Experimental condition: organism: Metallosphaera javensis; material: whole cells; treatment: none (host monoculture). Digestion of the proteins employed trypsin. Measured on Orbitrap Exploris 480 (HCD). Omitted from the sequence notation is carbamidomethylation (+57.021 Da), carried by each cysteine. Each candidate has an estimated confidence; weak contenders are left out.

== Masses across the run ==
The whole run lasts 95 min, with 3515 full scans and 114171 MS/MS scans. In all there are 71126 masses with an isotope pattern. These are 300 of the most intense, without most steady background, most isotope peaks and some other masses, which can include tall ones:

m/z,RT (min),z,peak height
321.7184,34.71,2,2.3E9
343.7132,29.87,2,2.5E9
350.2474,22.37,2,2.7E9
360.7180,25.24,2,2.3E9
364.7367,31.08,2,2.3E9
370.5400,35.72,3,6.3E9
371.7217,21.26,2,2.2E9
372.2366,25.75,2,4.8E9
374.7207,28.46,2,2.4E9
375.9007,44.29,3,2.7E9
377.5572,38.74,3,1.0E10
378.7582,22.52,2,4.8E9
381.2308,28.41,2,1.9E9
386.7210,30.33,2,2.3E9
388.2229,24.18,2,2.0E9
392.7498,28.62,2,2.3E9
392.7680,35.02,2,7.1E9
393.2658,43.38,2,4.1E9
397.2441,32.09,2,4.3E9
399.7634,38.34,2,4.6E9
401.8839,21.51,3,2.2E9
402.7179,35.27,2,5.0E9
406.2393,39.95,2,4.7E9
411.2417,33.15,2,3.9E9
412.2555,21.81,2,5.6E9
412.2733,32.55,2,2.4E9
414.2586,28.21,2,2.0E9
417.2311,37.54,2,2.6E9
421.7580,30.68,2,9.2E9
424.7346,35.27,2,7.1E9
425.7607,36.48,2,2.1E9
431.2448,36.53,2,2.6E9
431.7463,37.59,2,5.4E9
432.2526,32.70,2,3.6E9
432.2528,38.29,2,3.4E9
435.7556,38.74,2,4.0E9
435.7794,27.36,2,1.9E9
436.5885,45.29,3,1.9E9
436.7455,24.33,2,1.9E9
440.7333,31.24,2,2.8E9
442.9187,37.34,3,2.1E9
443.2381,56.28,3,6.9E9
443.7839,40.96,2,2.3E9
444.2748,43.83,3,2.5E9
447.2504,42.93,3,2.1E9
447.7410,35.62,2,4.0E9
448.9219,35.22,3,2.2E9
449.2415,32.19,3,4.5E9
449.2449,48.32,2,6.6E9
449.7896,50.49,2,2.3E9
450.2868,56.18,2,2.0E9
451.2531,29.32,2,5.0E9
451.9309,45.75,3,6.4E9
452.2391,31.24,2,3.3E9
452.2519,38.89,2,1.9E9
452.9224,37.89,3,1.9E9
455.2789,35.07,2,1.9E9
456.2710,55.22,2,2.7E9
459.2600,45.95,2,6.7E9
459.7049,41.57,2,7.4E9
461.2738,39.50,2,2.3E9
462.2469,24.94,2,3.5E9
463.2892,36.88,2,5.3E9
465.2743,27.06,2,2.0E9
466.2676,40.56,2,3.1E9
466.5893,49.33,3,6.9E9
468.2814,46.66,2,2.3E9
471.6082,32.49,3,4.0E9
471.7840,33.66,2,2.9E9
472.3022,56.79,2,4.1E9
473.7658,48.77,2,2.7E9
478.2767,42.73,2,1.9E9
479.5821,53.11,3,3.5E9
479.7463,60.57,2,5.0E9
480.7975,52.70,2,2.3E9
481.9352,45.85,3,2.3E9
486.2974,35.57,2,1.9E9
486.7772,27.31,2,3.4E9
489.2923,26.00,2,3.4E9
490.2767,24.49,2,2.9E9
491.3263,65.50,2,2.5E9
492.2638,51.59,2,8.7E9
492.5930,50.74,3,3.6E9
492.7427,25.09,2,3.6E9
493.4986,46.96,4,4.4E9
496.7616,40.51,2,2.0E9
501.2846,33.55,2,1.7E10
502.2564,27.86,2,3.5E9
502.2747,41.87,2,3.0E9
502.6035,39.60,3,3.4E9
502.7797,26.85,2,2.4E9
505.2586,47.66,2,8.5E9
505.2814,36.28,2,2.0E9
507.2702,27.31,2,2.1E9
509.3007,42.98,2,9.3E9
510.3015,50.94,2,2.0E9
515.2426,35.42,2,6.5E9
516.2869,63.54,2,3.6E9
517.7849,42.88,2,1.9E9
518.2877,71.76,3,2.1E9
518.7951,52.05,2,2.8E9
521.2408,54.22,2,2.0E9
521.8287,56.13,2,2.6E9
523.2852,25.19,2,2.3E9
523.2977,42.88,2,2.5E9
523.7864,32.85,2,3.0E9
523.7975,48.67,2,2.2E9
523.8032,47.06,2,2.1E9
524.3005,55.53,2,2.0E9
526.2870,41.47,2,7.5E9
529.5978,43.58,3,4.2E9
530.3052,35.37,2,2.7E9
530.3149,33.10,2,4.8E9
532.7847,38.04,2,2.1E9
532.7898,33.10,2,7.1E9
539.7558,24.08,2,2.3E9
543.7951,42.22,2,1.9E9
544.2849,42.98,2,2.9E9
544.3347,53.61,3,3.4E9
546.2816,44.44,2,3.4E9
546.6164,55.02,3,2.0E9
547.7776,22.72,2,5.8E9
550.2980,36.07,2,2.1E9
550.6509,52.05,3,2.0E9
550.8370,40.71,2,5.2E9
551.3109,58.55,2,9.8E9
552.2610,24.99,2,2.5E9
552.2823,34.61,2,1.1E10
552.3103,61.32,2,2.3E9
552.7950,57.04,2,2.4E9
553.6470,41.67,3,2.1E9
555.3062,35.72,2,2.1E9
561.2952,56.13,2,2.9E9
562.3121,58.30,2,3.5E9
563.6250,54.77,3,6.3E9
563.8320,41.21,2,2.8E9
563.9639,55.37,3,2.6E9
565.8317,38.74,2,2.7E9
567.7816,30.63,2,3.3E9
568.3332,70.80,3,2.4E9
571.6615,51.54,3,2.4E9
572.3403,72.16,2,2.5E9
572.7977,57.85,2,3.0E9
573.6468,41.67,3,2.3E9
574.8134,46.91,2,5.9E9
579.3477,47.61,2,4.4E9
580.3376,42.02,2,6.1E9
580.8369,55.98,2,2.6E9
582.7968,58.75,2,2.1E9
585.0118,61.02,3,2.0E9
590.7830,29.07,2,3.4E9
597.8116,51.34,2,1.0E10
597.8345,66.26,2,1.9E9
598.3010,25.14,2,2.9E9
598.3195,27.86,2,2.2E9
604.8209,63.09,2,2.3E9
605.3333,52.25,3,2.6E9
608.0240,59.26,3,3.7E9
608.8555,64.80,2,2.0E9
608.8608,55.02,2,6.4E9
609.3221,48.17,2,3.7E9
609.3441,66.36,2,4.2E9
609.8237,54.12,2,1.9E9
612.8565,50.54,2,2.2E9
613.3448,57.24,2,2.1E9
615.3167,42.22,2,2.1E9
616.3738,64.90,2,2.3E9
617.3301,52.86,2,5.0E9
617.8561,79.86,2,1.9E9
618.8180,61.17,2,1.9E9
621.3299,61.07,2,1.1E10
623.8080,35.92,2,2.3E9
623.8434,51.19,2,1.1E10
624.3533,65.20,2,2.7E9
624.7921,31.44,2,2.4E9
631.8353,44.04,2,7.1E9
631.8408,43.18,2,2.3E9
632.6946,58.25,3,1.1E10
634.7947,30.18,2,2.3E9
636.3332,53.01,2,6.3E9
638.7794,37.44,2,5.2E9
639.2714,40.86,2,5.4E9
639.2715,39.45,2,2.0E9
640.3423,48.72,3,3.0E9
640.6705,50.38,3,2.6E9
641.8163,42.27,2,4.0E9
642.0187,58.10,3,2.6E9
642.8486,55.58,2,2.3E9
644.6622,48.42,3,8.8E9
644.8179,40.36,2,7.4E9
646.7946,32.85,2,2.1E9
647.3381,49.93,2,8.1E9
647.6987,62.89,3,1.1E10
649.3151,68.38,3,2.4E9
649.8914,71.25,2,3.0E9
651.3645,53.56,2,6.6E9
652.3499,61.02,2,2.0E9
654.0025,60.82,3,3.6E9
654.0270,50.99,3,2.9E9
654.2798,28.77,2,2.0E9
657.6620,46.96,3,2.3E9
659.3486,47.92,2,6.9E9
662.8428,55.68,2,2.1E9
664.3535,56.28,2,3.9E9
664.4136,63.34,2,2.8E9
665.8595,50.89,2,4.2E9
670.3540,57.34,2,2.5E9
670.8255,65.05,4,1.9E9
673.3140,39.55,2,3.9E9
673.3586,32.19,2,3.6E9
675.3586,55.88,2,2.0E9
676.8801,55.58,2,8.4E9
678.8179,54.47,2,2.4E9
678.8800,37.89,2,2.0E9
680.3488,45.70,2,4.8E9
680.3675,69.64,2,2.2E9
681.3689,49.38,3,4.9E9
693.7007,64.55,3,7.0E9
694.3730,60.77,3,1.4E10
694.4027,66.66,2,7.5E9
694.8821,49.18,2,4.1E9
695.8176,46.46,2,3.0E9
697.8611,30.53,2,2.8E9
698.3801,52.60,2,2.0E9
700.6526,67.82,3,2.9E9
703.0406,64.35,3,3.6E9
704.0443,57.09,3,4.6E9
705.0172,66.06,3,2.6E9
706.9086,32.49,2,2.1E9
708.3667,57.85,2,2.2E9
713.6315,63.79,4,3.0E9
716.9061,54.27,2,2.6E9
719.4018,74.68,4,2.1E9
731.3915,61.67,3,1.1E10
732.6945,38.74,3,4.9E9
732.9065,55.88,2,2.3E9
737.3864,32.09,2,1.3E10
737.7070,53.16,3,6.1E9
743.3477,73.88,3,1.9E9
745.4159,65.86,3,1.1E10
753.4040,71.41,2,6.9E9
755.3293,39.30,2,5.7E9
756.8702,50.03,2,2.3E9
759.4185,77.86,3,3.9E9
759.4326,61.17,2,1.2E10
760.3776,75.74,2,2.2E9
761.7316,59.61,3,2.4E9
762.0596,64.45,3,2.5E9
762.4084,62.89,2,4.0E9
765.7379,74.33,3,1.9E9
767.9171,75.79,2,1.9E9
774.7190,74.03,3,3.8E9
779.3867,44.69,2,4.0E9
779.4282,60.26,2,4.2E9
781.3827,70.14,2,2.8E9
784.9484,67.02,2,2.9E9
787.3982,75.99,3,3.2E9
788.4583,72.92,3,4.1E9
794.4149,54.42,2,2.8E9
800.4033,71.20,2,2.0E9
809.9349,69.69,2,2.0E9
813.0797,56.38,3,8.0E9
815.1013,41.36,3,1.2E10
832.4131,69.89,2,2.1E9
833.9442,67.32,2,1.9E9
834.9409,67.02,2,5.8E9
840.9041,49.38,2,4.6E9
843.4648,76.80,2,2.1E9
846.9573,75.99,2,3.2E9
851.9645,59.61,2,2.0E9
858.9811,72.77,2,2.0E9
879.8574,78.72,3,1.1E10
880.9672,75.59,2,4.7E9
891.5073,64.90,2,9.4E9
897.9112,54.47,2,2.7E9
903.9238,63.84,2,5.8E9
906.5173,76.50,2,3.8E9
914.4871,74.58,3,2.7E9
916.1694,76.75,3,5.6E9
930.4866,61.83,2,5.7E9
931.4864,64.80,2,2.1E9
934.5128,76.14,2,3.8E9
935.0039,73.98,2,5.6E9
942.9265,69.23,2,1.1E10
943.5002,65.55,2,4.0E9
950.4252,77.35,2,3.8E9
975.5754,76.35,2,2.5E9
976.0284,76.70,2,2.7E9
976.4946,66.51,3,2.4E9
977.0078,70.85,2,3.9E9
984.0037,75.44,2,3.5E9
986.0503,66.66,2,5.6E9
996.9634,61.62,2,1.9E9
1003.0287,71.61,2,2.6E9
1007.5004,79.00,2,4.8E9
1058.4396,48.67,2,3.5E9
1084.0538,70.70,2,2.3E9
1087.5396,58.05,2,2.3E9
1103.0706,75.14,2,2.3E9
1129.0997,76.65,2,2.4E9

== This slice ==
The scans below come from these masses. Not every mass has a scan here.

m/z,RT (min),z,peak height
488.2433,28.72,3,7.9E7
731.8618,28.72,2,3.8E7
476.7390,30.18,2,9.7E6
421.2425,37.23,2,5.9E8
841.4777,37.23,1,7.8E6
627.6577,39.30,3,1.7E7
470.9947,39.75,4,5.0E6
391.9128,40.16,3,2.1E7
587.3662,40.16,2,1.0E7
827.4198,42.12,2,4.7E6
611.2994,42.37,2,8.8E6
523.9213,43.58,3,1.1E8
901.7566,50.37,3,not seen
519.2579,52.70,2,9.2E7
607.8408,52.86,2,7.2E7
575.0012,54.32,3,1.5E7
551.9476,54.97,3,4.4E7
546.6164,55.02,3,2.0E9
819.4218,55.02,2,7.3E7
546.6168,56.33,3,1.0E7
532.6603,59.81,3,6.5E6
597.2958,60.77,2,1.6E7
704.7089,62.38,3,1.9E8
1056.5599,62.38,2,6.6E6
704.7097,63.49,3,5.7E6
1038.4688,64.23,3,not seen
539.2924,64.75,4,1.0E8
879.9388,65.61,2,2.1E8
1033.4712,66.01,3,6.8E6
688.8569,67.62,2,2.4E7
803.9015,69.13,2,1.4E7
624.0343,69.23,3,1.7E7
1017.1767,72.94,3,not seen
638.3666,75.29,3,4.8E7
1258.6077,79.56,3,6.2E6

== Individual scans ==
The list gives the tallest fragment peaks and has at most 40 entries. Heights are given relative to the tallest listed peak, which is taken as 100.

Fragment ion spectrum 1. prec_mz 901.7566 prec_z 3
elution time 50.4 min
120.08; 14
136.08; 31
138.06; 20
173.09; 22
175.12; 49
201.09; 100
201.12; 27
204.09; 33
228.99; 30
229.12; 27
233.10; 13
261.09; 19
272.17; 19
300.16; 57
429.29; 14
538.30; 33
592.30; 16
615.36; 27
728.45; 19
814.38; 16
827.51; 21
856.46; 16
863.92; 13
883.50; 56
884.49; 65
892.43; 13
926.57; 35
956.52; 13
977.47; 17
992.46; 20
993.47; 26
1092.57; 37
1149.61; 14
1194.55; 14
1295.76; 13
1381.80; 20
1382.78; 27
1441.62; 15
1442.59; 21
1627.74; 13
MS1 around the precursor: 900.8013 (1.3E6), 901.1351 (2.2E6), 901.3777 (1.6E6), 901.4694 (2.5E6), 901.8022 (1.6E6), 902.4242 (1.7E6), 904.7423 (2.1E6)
Interpretation: VEETYQLNVGGNTDFLNM(+15.99)KTEER [0.60]
Assigned peaks: 120.08: Imm-F; 136.08: Imm-Y; 175.12: y1; 201.12: a2; 229.12: b2; 592.30: y9++; 814.38: y14++; 863.92: y15++; 977.47: b8; 1627.74: y14

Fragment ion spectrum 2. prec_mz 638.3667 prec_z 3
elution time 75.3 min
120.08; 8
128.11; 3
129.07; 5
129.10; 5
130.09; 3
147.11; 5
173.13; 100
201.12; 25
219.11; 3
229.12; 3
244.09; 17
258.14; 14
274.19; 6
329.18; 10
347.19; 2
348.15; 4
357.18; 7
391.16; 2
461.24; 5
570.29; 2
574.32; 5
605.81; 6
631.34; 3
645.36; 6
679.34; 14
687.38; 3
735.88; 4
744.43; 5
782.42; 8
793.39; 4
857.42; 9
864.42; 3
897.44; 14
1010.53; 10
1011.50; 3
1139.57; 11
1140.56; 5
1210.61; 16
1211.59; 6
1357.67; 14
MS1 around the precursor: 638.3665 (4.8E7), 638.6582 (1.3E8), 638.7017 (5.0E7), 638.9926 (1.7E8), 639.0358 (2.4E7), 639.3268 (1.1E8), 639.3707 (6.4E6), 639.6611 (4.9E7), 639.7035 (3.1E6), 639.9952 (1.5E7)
Interpretation: KTSWAILQQLLELDVR [0.90]
Assigned peaks: 274.19: y2; 631.34: y5; 687.38: b6; 744.43: y6

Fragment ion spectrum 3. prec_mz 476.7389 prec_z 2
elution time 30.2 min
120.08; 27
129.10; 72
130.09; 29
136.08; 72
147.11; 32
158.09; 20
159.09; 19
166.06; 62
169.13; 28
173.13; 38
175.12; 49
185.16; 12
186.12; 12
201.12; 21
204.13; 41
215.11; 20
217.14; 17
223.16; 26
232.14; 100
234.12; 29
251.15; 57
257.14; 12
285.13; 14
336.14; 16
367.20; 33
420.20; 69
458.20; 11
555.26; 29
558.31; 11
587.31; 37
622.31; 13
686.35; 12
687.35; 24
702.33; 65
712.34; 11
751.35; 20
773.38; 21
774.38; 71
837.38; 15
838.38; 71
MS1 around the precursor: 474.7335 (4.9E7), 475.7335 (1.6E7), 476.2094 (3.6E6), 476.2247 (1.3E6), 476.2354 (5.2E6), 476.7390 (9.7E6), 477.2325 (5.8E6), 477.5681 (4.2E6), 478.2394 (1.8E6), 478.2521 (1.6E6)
Interpretation: IHFGMYGK [0.99]
Assigned peaks: 120.08: Imm-F; 129.10: y1-H2O; 130.09: y1-NH3; 136.08: Imm-Y; 147.11: y1; 186.12: y2-H2O; 204.13: y2; 223.16: a2; 251.15: b2; 336.14: int(FGM); 367.20: y3; 420.20: y7++; 555.26: y5; 702.33: y6

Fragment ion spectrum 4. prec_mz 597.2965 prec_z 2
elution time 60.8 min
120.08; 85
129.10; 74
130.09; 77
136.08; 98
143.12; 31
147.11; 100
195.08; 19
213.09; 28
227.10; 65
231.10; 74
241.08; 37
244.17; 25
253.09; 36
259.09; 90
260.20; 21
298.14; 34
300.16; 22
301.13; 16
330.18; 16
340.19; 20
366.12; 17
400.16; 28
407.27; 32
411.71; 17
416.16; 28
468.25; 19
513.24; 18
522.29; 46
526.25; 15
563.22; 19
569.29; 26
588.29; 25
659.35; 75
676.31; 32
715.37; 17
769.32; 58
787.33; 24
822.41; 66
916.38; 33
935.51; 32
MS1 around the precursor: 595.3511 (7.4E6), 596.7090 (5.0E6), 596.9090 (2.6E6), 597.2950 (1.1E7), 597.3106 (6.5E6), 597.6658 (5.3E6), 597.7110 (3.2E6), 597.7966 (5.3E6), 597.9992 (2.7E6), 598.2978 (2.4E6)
Interpretation: EELYHDFLK [0.99]
Assigned peaks: 120.08: Imm-F; 129.10: y1-H2O; 130.09: y1-NH3; 136.08: Imm-Y; 147.11: y1; 231.10: a2; 241.08: b2-H2O; 253.09: int(HD); 259.09: b2; 260.20: y2; 301.13: int(YH); 330.18: y5++; 400.16: int(HDF); 407.27: y3; 411.71: y6++; 416.16: int(YHD); 468.25: y7++; 513.24: int(HDFL); 522.29: y4; 563.22: int(YHDF); 588.29: precursor-H2O++; 659.35: y5; 769.32: b6-H2O; 787.33: b6; 822.41: y6; 916.38: b7-H2O; 935.51: y7

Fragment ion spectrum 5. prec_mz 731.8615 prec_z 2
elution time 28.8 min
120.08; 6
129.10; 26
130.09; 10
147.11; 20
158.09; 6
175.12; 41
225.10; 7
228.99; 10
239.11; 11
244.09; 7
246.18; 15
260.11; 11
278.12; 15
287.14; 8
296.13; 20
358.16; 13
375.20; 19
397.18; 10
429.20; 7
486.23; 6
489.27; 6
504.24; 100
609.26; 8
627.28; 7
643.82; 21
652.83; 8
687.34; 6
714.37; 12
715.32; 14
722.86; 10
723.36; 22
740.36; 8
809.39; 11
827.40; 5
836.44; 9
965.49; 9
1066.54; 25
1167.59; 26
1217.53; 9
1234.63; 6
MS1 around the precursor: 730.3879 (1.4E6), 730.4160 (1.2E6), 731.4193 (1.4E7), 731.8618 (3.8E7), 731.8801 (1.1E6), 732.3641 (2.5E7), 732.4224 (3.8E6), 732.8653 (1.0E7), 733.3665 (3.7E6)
Interpretation: ASHTTEISFNEVK [0.99]
Assigned peaks: 120.08: Imm-F; 129.10: y1-H2O; 130.09: y1-NH3; 147.11: y1; 225.10: int(SH); 239.11: int(HT); 244.09: int(NE); 246.18: y2; 278.12: b3-H2O; 296.13: b3; 397.18: b4; 489.27: y4; 609.26: b6-H2O; 627.28: b6; 643.82: y11-H2O++; 652.83: y11++; 687.34: y12-H2O++; 722.86: precursor-H2O++; 723.36: y6; 740.36: b7; 809.39: b8-H2O; 827.40: b8; 836.44: y7; 965.49: y8; 1066.54: y9; 1167.59: y10

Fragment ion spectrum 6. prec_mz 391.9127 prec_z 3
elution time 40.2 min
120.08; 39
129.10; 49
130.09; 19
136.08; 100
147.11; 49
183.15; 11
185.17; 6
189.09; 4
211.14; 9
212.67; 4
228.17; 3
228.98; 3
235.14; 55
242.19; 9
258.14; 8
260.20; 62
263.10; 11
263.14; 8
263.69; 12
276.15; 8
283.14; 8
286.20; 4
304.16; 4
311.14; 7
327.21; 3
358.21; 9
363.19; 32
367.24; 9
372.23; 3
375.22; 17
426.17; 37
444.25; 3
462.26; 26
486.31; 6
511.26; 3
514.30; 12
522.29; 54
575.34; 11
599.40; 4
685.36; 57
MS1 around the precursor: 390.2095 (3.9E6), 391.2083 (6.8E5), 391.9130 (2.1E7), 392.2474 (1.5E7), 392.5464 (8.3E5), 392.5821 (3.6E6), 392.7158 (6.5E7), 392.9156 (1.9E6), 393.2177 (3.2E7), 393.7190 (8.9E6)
Interpretation: IKPLFLVSEK [0.99]
Assigned peaks: 120.08: Imm-F; 129.10: y1-H2O; 130.09: y1-NH3; 147.11: y1; 242.19: b2; 258.14: y2-H2O; 276.15: y2; 358.21: int(PLF); 363.19: y3; 444.25: y4-H2O; 462.26: y4; 486.31: int(KPLF); 575.34: y5; 599.40: b5

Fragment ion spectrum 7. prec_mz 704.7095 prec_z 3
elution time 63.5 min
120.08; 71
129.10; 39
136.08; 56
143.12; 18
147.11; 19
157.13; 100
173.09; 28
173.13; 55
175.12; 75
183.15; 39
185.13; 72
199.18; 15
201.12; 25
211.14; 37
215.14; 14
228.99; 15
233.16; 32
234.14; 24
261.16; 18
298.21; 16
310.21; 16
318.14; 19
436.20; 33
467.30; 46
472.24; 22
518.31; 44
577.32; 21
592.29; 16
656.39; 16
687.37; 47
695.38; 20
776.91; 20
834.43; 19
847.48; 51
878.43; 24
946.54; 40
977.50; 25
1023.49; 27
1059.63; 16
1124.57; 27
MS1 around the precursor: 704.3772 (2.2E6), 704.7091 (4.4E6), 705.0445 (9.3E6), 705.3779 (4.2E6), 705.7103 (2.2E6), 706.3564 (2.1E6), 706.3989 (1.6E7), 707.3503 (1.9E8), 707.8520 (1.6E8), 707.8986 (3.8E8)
Interpretation: AILFDYDNTLVNSKPVFR [0.99]
Assigned peaks: 120.08: Imm-F; 136.08: Imm-Y; 157.13: a2; 175.12: y1; 185.13: b2; 215.14: int(TL); 233.16: int(LF-CO); 261.16: int(LF); 298.21: b3; 518.31: y4; 695.38: y12++; 776.91: y13++; 834.43: y14++; 847.48: y7; 946.54: y8; 1059.63: y9

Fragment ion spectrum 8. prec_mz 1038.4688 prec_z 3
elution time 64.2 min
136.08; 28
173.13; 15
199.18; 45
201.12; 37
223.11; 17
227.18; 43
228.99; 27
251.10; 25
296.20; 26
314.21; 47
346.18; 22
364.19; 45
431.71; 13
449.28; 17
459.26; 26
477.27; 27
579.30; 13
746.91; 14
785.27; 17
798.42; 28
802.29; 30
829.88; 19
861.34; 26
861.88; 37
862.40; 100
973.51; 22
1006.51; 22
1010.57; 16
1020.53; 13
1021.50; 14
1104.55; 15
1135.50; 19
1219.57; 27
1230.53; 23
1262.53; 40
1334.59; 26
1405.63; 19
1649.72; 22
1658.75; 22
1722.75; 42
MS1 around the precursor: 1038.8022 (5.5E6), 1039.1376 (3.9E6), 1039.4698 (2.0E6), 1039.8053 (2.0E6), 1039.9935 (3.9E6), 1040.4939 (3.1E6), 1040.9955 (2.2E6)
Interpretation: LLSYLPSNNMEEPPFMDTGDPADREM(+15.99)K [0.90]
Assigned peaks: 136.08: Imm-Y; 173.13: int(LS-CO); 199.18: a2; 201.12: int(LS); 223.11: int(SY-CO); 227.18: b2; 251.10: int(SY); 296.20: b3-H2O; 314.21: b3; 346.18: int(LSY-H2O); 364.19: int(LSY); 431.71: y7++; 449.28: a4; 459.26: b4-H2O; 477.27: b4; 579.30: y4; 798.42: y7-CH4SO; 829.88: y15-CH4SO++; 861.88: y15++; 862.40: y7; 1135.50: y10; 1230.53: y22-CH4SO++; 1262.53: y22++; 1658.75: y15-CH4SO; 1722.75: y15

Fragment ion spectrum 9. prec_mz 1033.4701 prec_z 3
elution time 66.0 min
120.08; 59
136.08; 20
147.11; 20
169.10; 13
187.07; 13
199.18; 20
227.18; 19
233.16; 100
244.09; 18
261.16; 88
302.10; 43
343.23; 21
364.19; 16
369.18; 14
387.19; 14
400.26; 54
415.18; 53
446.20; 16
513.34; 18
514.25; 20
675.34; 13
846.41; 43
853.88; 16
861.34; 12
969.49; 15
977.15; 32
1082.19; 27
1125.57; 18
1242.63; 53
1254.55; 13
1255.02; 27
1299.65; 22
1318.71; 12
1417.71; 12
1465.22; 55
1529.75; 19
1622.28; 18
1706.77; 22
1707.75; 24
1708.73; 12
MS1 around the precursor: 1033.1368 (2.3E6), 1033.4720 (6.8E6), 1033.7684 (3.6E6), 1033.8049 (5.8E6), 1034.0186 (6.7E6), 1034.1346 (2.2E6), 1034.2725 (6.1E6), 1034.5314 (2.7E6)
Interpretation: LLSYLPSNNMEEPPFMDTGDPADREMK as its M+1 isotope [0.55]
Assigned peaks: 120.08: Imm-F; 136.08: Imm-Y; 147.11: y1; 199.18: a2; 227.18: b2; 364.19: int(LSY); 846.41: y7; 853.88: y15++

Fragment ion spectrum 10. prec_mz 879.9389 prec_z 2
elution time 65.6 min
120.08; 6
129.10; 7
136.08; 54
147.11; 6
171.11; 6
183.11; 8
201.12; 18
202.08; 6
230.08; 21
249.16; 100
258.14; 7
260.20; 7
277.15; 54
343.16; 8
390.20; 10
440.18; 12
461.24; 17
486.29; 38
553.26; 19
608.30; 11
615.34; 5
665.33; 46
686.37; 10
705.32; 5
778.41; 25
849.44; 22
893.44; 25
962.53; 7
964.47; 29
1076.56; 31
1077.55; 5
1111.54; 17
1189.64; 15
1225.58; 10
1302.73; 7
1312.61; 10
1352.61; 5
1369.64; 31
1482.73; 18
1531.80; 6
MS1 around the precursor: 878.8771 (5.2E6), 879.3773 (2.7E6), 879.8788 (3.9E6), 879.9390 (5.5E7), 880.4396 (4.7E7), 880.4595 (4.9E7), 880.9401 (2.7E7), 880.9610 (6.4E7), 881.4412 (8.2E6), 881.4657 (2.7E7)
Interpretation: YIIGSNFADIGFANEK [0.99]
Assigned peaks: 120.08: Imm-F; 129.10: y1-H2O; 136.08: Imm-Y; 147.11: y1; 171.11: int(IG); 202.08: int(SN); 249.16: a2; 258.14: y2-H2O; 277.15: b2; 390.20: y3; 461.24: y4; 608.30: y5; 665.33: y6; 778.41: y7; 893.44: y8; 964.47: y9; 1111.54: y10; 1225.58: y11; 1312.61: y12; 1352.61: y13-NH3; 1369.64: y13; 1482.73: y14

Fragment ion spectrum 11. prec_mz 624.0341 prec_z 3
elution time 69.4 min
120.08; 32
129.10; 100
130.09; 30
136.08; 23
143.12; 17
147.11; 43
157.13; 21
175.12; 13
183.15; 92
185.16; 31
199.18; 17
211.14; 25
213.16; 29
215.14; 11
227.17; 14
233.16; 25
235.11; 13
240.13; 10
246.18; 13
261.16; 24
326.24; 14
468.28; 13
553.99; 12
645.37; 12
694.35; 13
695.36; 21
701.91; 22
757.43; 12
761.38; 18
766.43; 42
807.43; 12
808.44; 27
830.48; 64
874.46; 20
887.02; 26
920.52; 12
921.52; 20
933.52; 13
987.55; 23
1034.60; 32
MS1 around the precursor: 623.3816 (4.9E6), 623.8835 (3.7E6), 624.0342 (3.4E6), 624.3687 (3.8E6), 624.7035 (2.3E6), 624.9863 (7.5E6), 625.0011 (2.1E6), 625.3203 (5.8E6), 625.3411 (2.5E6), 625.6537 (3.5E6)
Interpretation: no peptide assigned

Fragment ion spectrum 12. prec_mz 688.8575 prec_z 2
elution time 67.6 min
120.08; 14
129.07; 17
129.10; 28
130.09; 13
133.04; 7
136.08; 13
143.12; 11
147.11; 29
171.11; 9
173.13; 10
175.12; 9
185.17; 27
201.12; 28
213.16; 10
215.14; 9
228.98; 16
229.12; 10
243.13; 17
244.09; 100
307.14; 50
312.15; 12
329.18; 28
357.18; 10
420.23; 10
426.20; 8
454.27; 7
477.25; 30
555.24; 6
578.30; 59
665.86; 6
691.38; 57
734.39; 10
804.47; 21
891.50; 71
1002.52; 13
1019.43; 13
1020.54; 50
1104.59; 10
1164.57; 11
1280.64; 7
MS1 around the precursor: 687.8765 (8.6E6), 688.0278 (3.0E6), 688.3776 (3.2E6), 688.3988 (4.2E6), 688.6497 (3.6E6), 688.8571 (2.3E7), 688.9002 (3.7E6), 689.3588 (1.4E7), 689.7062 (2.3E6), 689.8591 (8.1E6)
Interpretation: AGDLESIITGLCK [0.99]
Assigned peaks: 129.07: b2; 129.10: y1-H2O; 130.09: y1-NH3; 133.04: Imm-C(cam); 143.12: int(GL-CO); 147.11: y1; 171.11: int(GL); 173.13: int(SI-CO); 201.12: int(SI); 215.14: int(IT); 229.12: int(DL); 243.13: int(LE); 244.09: b3; 307.14: y2; 329.18: a4; 357.18: b4; 420.23: y3; 477.25: y4; 555.24: b6-H2O; 578.30: y5; 691.38: y6; 804.47: y7; 891.50: y8; 1002.52: y9-H2O; 1020.54: y9

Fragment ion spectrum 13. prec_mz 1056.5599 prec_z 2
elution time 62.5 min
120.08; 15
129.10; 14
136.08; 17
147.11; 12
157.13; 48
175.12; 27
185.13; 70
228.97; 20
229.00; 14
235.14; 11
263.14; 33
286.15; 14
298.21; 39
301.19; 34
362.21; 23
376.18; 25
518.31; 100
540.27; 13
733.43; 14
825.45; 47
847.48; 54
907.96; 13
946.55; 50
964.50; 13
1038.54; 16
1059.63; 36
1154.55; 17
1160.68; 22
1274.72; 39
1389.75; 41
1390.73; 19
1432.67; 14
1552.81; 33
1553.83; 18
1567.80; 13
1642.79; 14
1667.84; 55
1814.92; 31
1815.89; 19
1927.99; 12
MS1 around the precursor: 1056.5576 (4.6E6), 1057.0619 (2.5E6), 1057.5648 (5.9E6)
Same neutral mass as scan 7, in a different charge state. Shared peaks include that scan's b2, b3, y1, y4, y7, y8 and y9.
Interpretation: AILFDYDNTLVNSKPVFR [0.99]
Assigned peaks: 120.08: Imm-F; 136.08: Imm-Y; 157.13: a2; 175.12: y1; 185.13: b2; 298.21: b3; 376.18: int(LFD); 518.31: y4; 733.43: y6; 847.48: y7; 907.96: y15++; 946.55: y8; 964.50: y16++; 1059.63: y9; 1160.68: y10; 1274.72: y11; 1389.75: y12; 1552.81: y13; 1667.84: y14; 1814.92: y15; 1927.99: y16

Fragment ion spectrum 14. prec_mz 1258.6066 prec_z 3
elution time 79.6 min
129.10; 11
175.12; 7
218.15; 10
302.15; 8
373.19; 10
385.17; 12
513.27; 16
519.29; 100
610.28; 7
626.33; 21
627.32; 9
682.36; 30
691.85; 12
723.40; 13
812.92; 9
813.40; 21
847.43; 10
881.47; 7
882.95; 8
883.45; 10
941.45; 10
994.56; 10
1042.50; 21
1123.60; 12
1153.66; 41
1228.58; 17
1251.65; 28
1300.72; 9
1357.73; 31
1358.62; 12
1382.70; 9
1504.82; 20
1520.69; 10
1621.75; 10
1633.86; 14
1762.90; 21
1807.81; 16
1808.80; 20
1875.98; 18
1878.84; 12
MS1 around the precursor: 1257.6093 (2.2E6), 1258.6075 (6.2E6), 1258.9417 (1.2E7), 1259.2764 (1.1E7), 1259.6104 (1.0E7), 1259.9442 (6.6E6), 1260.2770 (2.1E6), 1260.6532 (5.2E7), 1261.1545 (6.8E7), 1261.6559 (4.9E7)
Interpretation: PATDKPIGTIEQMLESAIAGETYEWTQMYPGFAK [0.99]
Assigned peaks: 129.10: y1-H2O; 218.15: y2; 302.15: int(PGF); 373.19: int(PGFA); 385.17: b4; 513.27: b5; 519.29: y5; 626.33: b12++; 682.36: y6; 691.85: b13++; 723.40: b7; 812.92: b15++; 813.40: y7; 847.43: b16-H2O++; 881.47: b9; 882.95: b17-H2O++; 883.45: b17-H2O++ M+1; 941.45: y8; 994.56: b10; 1042.50: y9; 1123.60: b11; 1228.58: y10; 1251.65: b12; 1382.70: b13; 1520.69: y12; 1621.75: y13; 1807.81: y15; 1808.80: y15 M+1; 1878.84: y16

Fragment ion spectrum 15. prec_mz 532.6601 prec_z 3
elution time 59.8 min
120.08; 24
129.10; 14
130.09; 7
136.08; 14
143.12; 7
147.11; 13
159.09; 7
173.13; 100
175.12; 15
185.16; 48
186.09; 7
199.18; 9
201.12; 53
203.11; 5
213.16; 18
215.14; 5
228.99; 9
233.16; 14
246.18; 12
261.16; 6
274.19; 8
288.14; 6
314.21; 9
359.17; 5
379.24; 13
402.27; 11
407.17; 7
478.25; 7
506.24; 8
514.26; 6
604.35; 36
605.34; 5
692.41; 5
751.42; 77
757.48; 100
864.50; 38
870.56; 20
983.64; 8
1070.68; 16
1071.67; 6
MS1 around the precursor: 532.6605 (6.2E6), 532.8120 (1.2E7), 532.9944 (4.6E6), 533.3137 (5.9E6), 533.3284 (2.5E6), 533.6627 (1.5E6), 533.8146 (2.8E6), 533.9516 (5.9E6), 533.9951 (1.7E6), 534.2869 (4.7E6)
Interpretation: VLAGGQSLIPMLKLR [0.90]
Assigned peaks: 175.12: y1; 185.16: a2; 186.09: int(AGG); 213.16: b2; 379.24: y6++; 692.41: y13++; 757.48: y6; 870.56: y7; 983.64: y8; 1070.68: y9
Probably mixed in: SLIFAMGVVK [z=2] - 147.11: y1; 201.12: b2; 246.18: y2; 314.21: b3; 402.27: y4; 604.35: y6; 751.42: y7; 864.50: y8

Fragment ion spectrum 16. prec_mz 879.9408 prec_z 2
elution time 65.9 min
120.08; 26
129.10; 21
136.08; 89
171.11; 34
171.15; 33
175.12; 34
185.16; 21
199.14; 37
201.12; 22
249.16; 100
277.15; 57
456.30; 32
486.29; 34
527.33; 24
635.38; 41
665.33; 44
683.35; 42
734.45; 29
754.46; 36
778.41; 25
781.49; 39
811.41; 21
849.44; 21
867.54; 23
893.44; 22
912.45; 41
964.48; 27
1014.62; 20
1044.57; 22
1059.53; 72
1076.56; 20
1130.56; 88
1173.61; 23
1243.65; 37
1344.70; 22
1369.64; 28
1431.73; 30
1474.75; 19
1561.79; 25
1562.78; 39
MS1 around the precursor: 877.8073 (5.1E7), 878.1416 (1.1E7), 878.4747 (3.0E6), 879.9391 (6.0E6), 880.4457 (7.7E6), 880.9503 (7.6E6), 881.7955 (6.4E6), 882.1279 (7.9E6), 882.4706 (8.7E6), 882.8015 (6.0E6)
Same precursor as scan 10 and at about the same time. Shared peaks include scan 10's b2, y6, y7, y8, y9 and y13.
Interpretation: YIIGSNFADIGFANEK [0.90]
Assigned peaks: 120.08: Imm-F; 129.10: y1-H2O; 136.08: Imm-Y; 249.16: a2; 277.15: b2; 665.33: y6; 778.41: y7; 893.44: y8; 964.48: y9; 1369.64: y13

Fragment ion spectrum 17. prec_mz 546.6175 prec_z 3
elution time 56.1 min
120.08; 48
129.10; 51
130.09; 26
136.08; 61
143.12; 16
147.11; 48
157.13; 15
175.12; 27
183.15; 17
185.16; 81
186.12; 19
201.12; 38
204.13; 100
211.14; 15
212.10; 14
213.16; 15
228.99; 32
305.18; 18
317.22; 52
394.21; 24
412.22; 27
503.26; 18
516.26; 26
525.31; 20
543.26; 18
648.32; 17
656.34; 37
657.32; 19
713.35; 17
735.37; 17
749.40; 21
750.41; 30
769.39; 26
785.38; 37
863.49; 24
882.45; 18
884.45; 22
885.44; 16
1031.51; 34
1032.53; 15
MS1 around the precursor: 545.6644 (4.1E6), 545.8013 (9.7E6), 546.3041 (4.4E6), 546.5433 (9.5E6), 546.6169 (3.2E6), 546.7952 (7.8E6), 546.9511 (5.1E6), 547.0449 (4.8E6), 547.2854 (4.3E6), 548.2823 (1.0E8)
Interpretation: LVYDAAHVYGLMTGK [0.99]
Assigned peaks: 129.10: y1-H2O; 130.09: y1-NH3; 136.08: Imm-Y; 147.11: y1; 185.16: a2; 186.12: y2-H2O; 204.13: y2; 213.16: b2; 305.18: y3; 503.26: y9++; 713.35: y13++; 769.39: y7; 1032.53: b9
Probably mixed in: IPNSIMIQAAIFVHDKEEK [z=4] - 211.14: b2; 412.22: b4; 648.32: y5; 656.34: b6; 785.38: y6; 884.45: y7

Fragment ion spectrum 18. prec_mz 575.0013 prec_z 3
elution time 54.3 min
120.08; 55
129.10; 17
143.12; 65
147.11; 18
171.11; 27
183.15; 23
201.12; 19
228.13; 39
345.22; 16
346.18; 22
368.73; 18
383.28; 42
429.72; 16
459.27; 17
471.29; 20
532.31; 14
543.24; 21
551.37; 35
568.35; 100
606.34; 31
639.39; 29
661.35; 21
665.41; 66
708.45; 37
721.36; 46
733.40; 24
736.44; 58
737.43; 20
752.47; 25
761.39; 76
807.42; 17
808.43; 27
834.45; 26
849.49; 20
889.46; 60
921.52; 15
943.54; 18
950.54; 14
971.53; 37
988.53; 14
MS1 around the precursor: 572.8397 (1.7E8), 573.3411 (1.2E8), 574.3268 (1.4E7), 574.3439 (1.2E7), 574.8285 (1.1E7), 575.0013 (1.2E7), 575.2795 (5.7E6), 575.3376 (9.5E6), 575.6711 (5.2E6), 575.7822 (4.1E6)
Interpretation: ALRGESFPIIAPPGLGK [0.90]
Assigned peaks: 120.08: Imm-F; 129.10: y1-H2O; 147.11: y1; 228.13: int(GLG); 429.72: b8++; 471.29: y5; 568.35: y6; 639.39: y7; 733.40: a7; 752.47: y8; 761.39: b7; 943.54: a9; 971.53: b9
Probably mixed in: RLLPANAVDLENALSK [z=3] - 383.28: b3; 532.31: y5; 551.37: b5; 661.35: y6; 665.41: b6; 736.44: b7; 889.46: y8; 950.54: b9; 988.53: y9

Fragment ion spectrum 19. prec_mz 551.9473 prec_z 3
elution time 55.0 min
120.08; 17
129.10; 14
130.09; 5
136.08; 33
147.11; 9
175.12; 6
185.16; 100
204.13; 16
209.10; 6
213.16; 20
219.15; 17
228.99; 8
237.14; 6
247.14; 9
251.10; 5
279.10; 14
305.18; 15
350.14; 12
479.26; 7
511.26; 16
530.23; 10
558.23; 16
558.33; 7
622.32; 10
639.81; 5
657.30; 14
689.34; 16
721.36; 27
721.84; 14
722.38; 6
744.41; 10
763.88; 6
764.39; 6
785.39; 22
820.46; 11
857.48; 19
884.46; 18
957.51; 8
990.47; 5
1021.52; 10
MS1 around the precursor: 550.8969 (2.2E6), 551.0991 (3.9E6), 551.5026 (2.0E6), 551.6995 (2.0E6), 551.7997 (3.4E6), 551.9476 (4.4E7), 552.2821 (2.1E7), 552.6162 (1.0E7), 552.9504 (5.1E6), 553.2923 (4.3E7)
Relative to scan 17, the neutral mass is about 15.99 Da heavier. Shared peaks include that scan's b2, y1, y2 and y3. Shifted by that mass, divided by the ion's charge: that scan's y7 to 785.39, y9++ to 511.26.
Interpretation: LVYDAAHVYGLM(+15.99)TGK [0.99]
Assigned peaks: 129.10: y1-H2O; 130.09: y1-NH3; 136.08: Imm-Y; 147.11: y1; 185.16: a2; 204.13: y2; 209.10: int(AH); 213.16: b2; 237.14: int(HV); 251.10: int(YD-CO); 279.10: int(YD); 305.18: y3; 350.14: int(YDA); 479.26: y9-CH4SO++; 511.26: y9++; 558.33: y6-CH4SO; 622.32: y6; 639.81: y12++; 785.39: y7; 884.46: y8; 957.51: y9-CH4SO; 1021.52: y9

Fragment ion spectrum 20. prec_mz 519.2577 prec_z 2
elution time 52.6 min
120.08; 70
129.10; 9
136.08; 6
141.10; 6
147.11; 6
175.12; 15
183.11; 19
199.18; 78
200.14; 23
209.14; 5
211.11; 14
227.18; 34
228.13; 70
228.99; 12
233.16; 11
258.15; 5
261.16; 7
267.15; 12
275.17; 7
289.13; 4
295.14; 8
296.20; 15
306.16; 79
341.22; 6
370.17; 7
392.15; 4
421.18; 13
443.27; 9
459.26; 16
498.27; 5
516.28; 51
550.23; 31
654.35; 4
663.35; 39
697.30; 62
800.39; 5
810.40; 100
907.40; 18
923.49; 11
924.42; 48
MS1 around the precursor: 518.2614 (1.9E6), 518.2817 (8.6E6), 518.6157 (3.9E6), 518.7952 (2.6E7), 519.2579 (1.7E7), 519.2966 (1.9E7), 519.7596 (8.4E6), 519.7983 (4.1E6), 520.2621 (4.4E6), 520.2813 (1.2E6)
Interpretation: INLFEDMR [0.99]
Assigned peaks: 120.08: Imm-F; 175.12: y1; 200.14: a2; 211.11: b2-NH3; 228.13: b2; 233.16: int(LF-CO); 261.16: int(LF); 289.13: y2-NH3; 306.16: y2; 341.22: b3; 392.15: int(FED); 421.18: y3; 550.23: y4; 697.30: y5; 907.40: y7-NH3; 924.42: y7

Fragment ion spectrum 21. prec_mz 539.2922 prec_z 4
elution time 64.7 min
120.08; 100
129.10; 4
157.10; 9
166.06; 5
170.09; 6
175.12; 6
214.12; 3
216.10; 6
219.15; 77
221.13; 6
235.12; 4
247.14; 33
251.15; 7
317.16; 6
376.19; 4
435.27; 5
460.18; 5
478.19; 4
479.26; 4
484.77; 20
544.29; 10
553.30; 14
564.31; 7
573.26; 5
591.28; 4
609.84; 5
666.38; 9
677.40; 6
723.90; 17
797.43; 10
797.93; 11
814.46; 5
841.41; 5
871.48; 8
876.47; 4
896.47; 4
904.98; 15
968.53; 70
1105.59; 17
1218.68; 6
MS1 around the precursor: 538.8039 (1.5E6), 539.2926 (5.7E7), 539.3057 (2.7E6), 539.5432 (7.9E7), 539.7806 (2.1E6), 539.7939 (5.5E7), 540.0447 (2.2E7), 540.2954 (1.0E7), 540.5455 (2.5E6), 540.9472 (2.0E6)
Interpretation: VFVGGTFDIIHPGHIEFLR [0.99]
Assigned peaks: 120.08: Imm-F; 129.10: int(VG-CO); 157.10: int(VG); 175.12: y1; 214.12: int(VGG); 216.10: int(GGT); 219.15: a2; 235.12: int(HP); 247.14: b2; 251.15: int(IH); 376.19: int(FDI); 435.27: y3; 479.26: int(DIIH); 484.77: y8++; 544.29: y9-H2O++; 553.30: y9++; 564.31: y4; 609.84: y10++; 666.38: y11++; 677.40: y5; 723.90: y12++; 797.43: y13++; 797.93: y13++ M+1; 814.46: y6; 871.48: y7; 876.47: y15++; 896.47: y16-NH3++; 904.98: y16++; 968.53: y8; 1105.59: y9; 1218.68: y10

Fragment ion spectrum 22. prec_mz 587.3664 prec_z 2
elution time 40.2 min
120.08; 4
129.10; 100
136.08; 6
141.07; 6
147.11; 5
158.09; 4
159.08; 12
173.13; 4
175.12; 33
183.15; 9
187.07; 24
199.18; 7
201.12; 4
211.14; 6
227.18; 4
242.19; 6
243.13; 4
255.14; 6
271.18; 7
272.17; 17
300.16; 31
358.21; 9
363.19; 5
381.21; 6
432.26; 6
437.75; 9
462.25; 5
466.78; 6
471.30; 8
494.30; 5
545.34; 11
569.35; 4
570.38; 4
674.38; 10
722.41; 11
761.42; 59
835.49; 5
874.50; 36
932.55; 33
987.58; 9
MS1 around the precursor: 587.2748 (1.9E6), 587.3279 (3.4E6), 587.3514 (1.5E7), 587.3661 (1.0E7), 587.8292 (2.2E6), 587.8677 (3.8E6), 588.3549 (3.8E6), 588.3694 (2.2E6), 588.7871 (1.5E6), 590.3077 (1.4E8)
Same neutral mass as scan 6, in a different charge state and at about the same time. Shared peaks include scan 6's b2, y1, y3 and y4.
Interpretation: IKPLFLVSEK [0.90]
Assigned peaks: 120.08: Imm-F; 129.10: y1-H2O; 147.11: y1; 242.19: b2; 363.19: y3; 462.25: y4; 466.78: y8++; 722.41: y6; 835.49: y7; 932.55: y8

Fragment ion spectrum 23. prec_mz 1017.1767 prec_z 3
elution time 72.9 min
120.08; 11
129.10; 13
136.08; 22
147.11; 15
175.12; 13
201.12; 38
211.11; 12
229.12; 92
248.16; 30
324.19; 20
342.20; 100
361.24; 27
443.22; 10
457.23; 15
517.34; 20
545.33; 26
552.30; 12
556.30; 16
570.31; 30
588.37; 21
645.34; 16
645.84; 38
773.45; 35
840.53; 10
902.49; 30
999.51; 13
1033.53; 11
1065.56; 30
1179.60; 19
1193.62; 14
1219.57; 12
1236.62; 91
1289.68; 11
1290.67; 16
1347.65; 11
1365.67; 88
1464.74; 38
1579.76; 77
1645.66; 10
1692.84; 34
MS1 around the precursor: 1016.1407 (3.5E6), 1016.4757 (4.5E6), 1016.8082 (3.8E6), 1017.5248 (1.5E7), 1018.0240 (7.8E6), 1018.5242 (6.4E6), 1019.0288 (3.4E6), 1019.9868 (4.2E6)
Interpretation: DLPHGGETIIFTSCM(+15.99)YQIEPVVPTLSK as its M+1 isotope [0.45]
Assigned peaks: 120.08: Imm-F; 129.10: y1-H2O; 136.08: Imm-Y; 147.11: y1; 201.12: a2; 211.11: b2-H2O; 229.12: b2; 545.33: y5; 840.53: y8; 999.51: y17-H2O++; 1033.53: b10; 1236.62: y21++

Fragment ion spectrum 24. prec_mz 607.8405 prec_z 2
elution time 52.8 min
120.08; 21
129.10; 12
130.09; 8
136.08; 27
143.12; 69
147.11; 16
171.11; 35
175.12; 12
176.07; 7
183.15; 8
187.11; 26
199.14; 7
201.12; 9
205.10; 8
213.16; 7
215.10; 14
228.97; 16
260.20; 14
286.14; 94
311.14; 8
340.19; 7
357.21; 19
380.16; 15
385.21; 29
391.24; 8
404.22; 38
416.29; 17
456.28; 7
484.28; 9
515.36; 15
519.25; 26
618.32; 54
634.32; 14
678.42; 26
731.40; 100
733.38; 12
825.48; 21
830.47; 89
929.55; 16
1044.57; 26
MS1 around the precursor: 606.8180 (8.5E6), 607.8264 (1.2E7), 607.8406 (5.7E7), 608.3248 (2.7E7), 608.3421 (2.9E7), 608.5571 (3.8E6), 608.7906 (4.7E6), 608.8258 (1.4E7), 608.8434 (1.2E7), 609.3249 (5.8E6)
Interpretation: GIDVVLVDTAGR [0.99]
Assigned peaks: 143.12: a2; 171.11: b2; 175.12: y1; 187.11: int(DV-CO); 199.14: int(VV); 213.16: int(VL); 215.10: int(DV); 286.14: b3; 357.21: a4; 385.21: b4; 404.22: y4; 456.28: a5; 484.28: b5; 519.25: y5; 618.32: y6; 678.42: b7-H2O; 731.40: y7; 830.47: y8; 1044.57: y10

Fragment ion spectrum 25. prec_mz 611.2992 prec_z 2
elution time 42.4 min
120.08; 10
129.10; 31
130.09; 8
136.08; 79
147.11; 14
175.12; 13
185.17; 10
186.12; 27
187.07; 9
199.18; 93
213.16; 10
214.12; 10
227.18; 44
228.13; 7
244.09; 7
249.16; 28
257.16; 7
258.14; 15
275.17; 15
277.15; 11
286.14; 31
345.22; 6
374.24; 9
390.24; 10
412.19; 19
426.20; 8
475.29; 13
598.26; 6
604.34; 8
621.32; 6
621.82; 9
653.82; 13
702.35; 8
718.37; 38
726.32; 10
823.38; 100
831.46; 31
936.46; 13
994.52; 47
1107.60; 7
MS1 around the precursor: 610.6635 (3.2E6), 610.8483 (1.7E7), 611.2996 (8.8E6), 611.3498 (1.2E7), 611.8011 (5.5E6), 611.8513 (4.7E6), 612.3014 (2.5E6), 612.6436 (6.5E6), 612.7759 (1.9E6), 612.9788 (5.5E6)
Interpretation: ADVLPQEYMR [0.99]
Assigned peaks: 136.08: Imm-Y; 175.12: y1; 187.07: b2; 258.14: a3; 286.14: b3; 412.19: y6++; 598.26: y4; 726.32: y5; 823.38: y6; 936.46: y7
Probably mixed in: LLYLNETVQK [z=2] - 147.11: y1; 227.18: b2; 275.17: y2; 374.24: y3; 390.24: b3; 475.29: y4; 718.37: y6; 831.46: y7; 994.52: y8; 1107.60: y9

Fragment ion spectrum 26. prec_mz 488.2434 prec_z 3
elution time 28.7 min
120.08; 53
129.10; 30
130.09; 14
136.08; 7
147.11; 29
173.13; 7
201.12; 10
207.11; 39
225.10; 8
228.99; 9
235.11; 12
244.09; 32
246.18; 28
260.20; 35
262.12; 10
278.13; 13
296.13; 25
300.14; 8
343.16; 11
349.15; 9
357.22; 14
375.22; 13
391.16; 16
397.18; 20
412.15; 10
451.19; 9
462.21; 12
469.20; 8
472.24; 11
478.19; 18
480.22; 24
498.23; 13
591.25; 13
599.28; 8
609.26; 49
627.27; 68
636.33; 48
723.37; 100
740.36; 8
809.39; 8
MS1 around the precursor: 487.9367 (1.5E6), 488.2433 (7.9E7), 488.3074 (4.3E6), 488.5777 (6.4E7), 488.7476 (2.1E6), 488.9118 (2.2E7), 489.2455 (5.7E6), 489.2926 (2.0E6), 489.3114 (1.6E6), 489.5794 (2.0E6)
The same neutral mass as scan 5, in a different charge state and at about the same time. Shared peaks include scan 5's b3, b4, b6, b7, y1, y2 and y6.
Interpretation: ASHTTEISFNEVK [0.99]
Assigned peaks: 120.08: Imm-F; 129.10: y1-H2O; 130.09: y1-NH3; 147.11: y1; 173.13: int(IS-CO); 201.12: int(IS); 207.11: int(SF-CO); 225.10: int(SH); 235.11: int(SF); 244.09: int(NE); 246.18: y2; 262.12: int(FN); 278.13: b3-H2O; 296.13: b3; 343.16: int(NEV); 349.15: int(SFN); 357.22: y3-H2O; 375.22: y3; 391.16: int(FNE); 397.18: b4; 469.20: int(HTTE); 472.24: y4-NH3; 478.19: int(SFNE); 480.22: b5-H2O; 498.23: b5; 599.28: a6; 609.26: b6-H2O; 627.27: b6; 636.33: y5; 723.37: y6; 740.36: b7

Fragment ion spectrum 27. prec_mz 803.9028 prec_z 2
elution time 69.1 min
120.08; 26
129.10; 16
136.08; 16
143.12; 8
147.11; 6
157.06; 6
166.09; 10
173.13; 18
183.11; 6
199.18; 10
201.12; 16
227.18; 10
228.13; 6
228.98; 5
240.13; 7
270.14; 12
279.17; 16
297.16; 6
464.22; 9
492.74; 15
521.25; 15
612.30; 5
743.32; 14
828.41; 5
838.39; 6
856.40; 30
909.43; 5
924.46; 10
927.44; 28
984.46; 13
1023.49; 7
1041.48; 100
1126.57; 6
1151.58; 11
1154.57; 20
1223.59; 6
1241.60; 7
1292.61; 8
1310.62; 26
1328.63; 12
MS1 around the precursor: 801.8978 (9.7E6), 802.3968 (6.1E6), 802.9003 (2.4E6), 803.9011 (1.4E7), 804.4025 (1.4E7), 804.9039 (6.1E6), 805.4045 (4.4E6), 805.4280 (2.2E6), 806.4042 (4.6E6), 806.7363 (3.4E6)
Interpretation: KGPSDEEIAGGLSSLF [0.99]
Assigned peaks: 120.08: Imm-F; 166.09: y1; 173.13: int(LS-CO); 183.11: int(LS-H2O); 201.12: int(LS); 228.13: int(GGL); 279.17: y2; 464.22: b9++; 492.74: b10++; 521.25: b11++; 612.30: b13-H2O++; 743.32: b7; 828.41: a8; 838.39: b8-H2O; 856.40: b8; 909.43: b9-H2O; 927.44: b9; 984.46: b10; 1041.48: b11; 1126.57: a12; 1154.57: b12; 1223.59: b13-H2O; 1241.60: b13; 1310.62: b14-H2O; 1328.63: b14

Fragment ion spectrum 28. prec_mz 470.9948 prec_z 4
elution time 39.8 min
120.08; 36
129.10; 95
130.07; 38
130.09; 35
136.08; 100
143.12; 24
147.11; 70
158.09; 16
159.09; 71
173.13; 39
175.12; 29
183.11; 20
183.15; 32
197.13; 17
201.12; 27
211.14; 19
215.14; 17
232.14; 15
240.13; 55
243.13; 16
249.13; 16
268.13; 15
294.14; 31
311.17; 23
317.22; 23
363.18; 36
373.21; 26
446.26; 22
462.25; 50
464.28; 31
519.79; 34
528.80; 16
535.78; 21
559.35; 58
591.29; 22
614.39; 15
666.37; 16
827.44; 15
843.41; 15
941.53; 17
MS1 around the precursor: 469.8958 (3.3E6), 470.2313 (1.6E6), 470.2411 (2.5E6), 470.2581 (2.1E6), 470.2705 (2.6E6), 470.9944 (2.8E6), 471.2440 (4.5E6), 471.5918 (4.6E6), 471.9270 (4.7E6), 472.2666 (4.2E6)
Interpretation: none found

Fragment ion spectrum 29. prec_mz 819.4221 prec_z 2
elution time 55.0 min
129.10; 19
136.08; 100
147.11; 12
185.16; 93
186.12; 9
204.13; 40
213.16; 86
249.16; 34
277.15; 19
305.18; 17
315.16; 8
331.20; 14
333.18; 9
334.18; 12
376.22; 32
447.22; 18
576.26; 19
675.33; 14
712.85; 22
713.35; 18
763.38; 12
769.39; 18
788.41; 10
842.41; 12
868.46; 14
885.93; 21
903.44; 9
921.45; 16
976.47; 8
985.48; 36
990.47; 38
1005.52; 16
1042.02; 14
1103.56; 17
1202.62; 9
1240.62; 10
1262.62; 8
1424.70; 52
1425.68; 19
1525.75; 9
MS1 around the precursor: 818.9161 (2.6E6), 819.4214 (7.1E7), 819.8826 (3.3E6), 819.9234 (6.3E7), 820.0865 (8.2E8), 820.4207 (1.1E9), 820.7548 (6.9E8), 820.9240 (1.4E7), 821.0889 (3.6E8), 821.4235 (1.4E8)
The same neutral mass as scan 17, at another charge. Shared peaks include that scan's b2, y1, y2, y3, y7 and y13++.
Interpretation: LVYDAAHVYGLMTGK [0.99]
Assigned peaks: 129.10: y1-H2O; 136.08: Imm-Y; 147.11: y1; 185.16: a2; 186.12: y2-H2O; 204.13: y2; 213.16: b2; 305.18: y3; 334.18: int(YGL); 376.22: b3; 713.35: y13++; 769.39: y7; 868.46: y8; 1005.52: y9; 1202.62: b11; 1262.62: y12; 1425.68: y13

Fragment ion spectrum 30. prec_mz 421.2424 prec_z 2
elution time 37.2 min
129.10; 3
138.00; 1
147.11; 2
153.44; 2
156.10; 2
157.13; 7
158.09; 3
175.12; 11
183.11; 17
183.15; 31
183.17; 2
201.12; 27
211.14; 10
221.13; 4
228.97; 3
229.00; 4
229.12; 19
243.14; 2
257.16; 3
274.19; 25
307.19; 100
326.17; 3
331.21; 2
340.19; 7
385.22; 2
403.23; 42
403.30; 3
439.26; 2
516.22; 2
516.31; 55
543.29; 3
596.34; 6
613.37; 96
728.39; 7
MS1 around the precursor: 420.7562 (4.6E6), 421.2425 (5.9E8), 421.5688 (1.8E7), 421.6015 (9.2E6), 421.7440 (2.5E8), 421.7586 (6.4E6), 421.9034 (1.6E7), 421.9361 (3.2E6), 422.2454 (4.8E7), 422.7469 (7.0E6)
Interpretation: LDPLEVR [0.98]
Assigned peaks: 158.09: y1-NH3; 175.12: y1; 183.15: int(PL-CO); 201.12: a2; 211.14: int(PL); 229.12: b2; 243.14: int(LE); 257.16: y2-NH3; 274.19: y2; 307.19: y5++; 326.17: b3; 340.19: int(PLE); 385.22: y3-H2O; 403.23: y3; 516.31: y4; 596.34: y5-NH3; 613.37: y5; 728.39: y6

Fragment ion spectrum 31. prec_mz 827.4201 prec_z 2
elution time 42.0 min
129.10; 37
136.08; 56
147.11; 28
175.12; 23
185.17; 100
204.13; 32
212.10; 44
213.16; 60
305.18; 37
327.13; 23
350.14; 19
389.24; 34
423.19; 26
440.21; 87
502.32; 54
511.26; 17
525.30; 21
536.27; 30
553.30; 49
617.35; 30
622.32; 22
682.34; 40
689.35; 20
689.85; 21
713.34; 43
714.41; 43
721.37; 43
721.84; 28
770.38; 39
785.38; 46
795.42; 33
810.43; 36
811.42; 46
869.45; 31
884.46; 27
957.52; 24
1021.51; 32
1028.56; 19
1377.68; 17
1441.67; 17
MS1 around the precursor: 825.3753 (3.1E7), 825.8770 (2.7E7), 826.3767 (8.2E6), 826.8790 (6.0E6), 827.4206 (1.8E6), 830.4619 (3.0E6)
Same neutral mass as scan 19, in a different charge state, but 13 min earlier. The peaks in common include that scan's y1, y2, y3, y6, y7, y8, y9 and y9++.
Interpretation: LVYDAAHVYGLM(+15.99)TGK [0.99]
Assigned peaks: 129.10: y1-H2O; 136.08: Imm-Y; 147.11: y1; 185.17: a2; 204.13: y2; 213.16: b2; 305.18: y3; 350.14: int(YDA); 511.26: y9++; 536.27: b10-H2O++; 622.32: y6; 770.38: b7; 785.38: y7; 795.42: precursor-CH4SO++; 869.45: b8; 884.46: y8; 957.52: y9-CH4SO; 1021.51: y9; 1028.56: y10-CH4SO; 1377.68: y13-CH4SO; 1441.67: y13

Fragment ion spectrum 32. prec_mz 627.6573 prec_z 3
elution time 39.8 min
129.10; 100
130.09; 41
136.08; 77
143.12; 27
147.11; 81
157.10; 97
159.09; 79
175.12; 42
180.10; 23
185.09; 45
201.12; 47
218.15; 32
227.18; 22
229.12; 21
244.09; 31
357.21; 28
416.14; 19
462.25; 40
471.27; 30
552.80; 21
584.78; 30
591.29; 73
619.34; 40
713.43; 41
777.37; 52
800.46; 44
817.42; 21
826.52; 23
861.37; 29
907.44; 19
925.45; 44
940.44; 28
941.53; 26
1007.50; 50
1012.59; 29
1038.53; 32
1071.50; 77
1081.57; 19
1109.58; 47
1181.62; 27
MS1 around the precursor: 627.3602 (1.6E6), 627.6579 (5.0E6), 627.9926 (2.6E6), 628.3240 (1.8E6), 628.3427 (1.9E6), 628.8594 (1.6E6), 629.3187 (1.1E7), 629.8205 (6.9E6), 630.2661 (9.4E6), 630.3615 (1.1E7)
Interpretation: IK(+14.02)K(+14.02)DAEVEYWEVMGR [0.10]; alternatively IK(+14.02)KD(+14.02)AEVEYWEVMGR [0.05]; alternatively IKK(+14.02)D(+14.02)AEVEYWEVMGR [0.05]
These differ only in where the modification sits.
Assigned peaks under the best match: 136.08: Imm-Y; 159.09: Imm-W; 175.12: y1; 357.21: b6++; 462.25: y4; 471.27: b8++; 552.80: b9++; 584.78: y9++; 591.29: y5; 713.43: b6; 777.37: y6; 940.44: y7; 941.53: b8

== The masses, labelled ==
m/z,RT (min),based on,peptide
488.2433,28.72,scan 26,ASHTTEISFNEVK
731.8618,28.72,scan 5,ASHTTEISFNEVK
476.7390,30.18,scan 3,IHFGMYGK
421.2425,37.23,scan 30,LDPLEVR
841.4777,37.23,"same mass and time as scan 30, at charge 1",LDPLEVR
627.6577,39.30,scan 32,IK(+14.02)K(+14.02)DAEVEYWEVMGR (only a guess)
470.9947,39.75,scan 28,unknown
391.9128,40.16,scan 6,IKPLFLVSEK
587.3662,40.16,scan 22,IKPLFLVSEK
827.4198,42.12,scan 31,LVYDAAHVYGLM(+15.99)TGK
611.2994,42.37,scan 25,ADVLPQEYMR
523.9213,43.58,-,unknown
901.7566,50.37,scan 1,VEETYQLNVGGNTDFLNM(+15.99)KTEER (uncertain)
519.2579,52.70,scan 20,INLFEDMR
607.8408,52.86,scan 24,GIDVVLVDTAGR
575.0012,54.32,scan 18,ALRGESFPIIAPPGLGK
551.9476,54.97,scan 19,LVYDAAHVYGLM(+15.99)TGK
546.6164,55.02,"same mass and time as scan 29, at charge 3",LVYDAAHVYGLMTGK
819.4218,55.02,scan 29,LVYDAAHVYGLMTGK
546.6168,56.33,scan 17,LVYDAAHVYGLMTGK
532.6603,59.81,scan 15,VLAGGQSLIPMLKLR
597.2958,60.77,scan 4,EELYHDFLK
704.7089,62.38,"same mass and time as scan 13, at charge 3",AILFDYDNTLVNSKPVFR
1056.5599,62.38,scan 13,AILFDYDNTLVNSKPVFR
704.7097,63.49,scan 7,AILFDYDNTLVNSKPVFR
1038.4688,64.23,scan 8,LLSYLPSNNMEEPPFMDTGDPADREM(+15.99)K
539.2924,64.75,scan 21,VFVGGTFDIIHPGHIEFLR
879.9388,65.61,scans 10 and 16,YIIGSNFADIGFANEK
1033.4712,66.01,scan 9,LLSYLPSNNMEEPPFMDTGDPADREMK as its M+1 isotope (uncertain)
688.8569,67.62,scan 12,AGDLESIITGLCK
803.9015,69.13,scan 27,KGPSDEEIAGGLSSLF
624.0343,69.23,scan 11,unknown
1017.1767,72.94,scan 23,DLPHGGETIIFTSCM(+15.99)YQIEPVVPTLSK as its M+1 isotope (only a guess)
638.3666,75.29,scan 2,KTSWAILQQLLELDVR
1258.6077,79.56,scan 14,PATDKPIGTIEQMLESAIAGETYEWTQMYPGFAK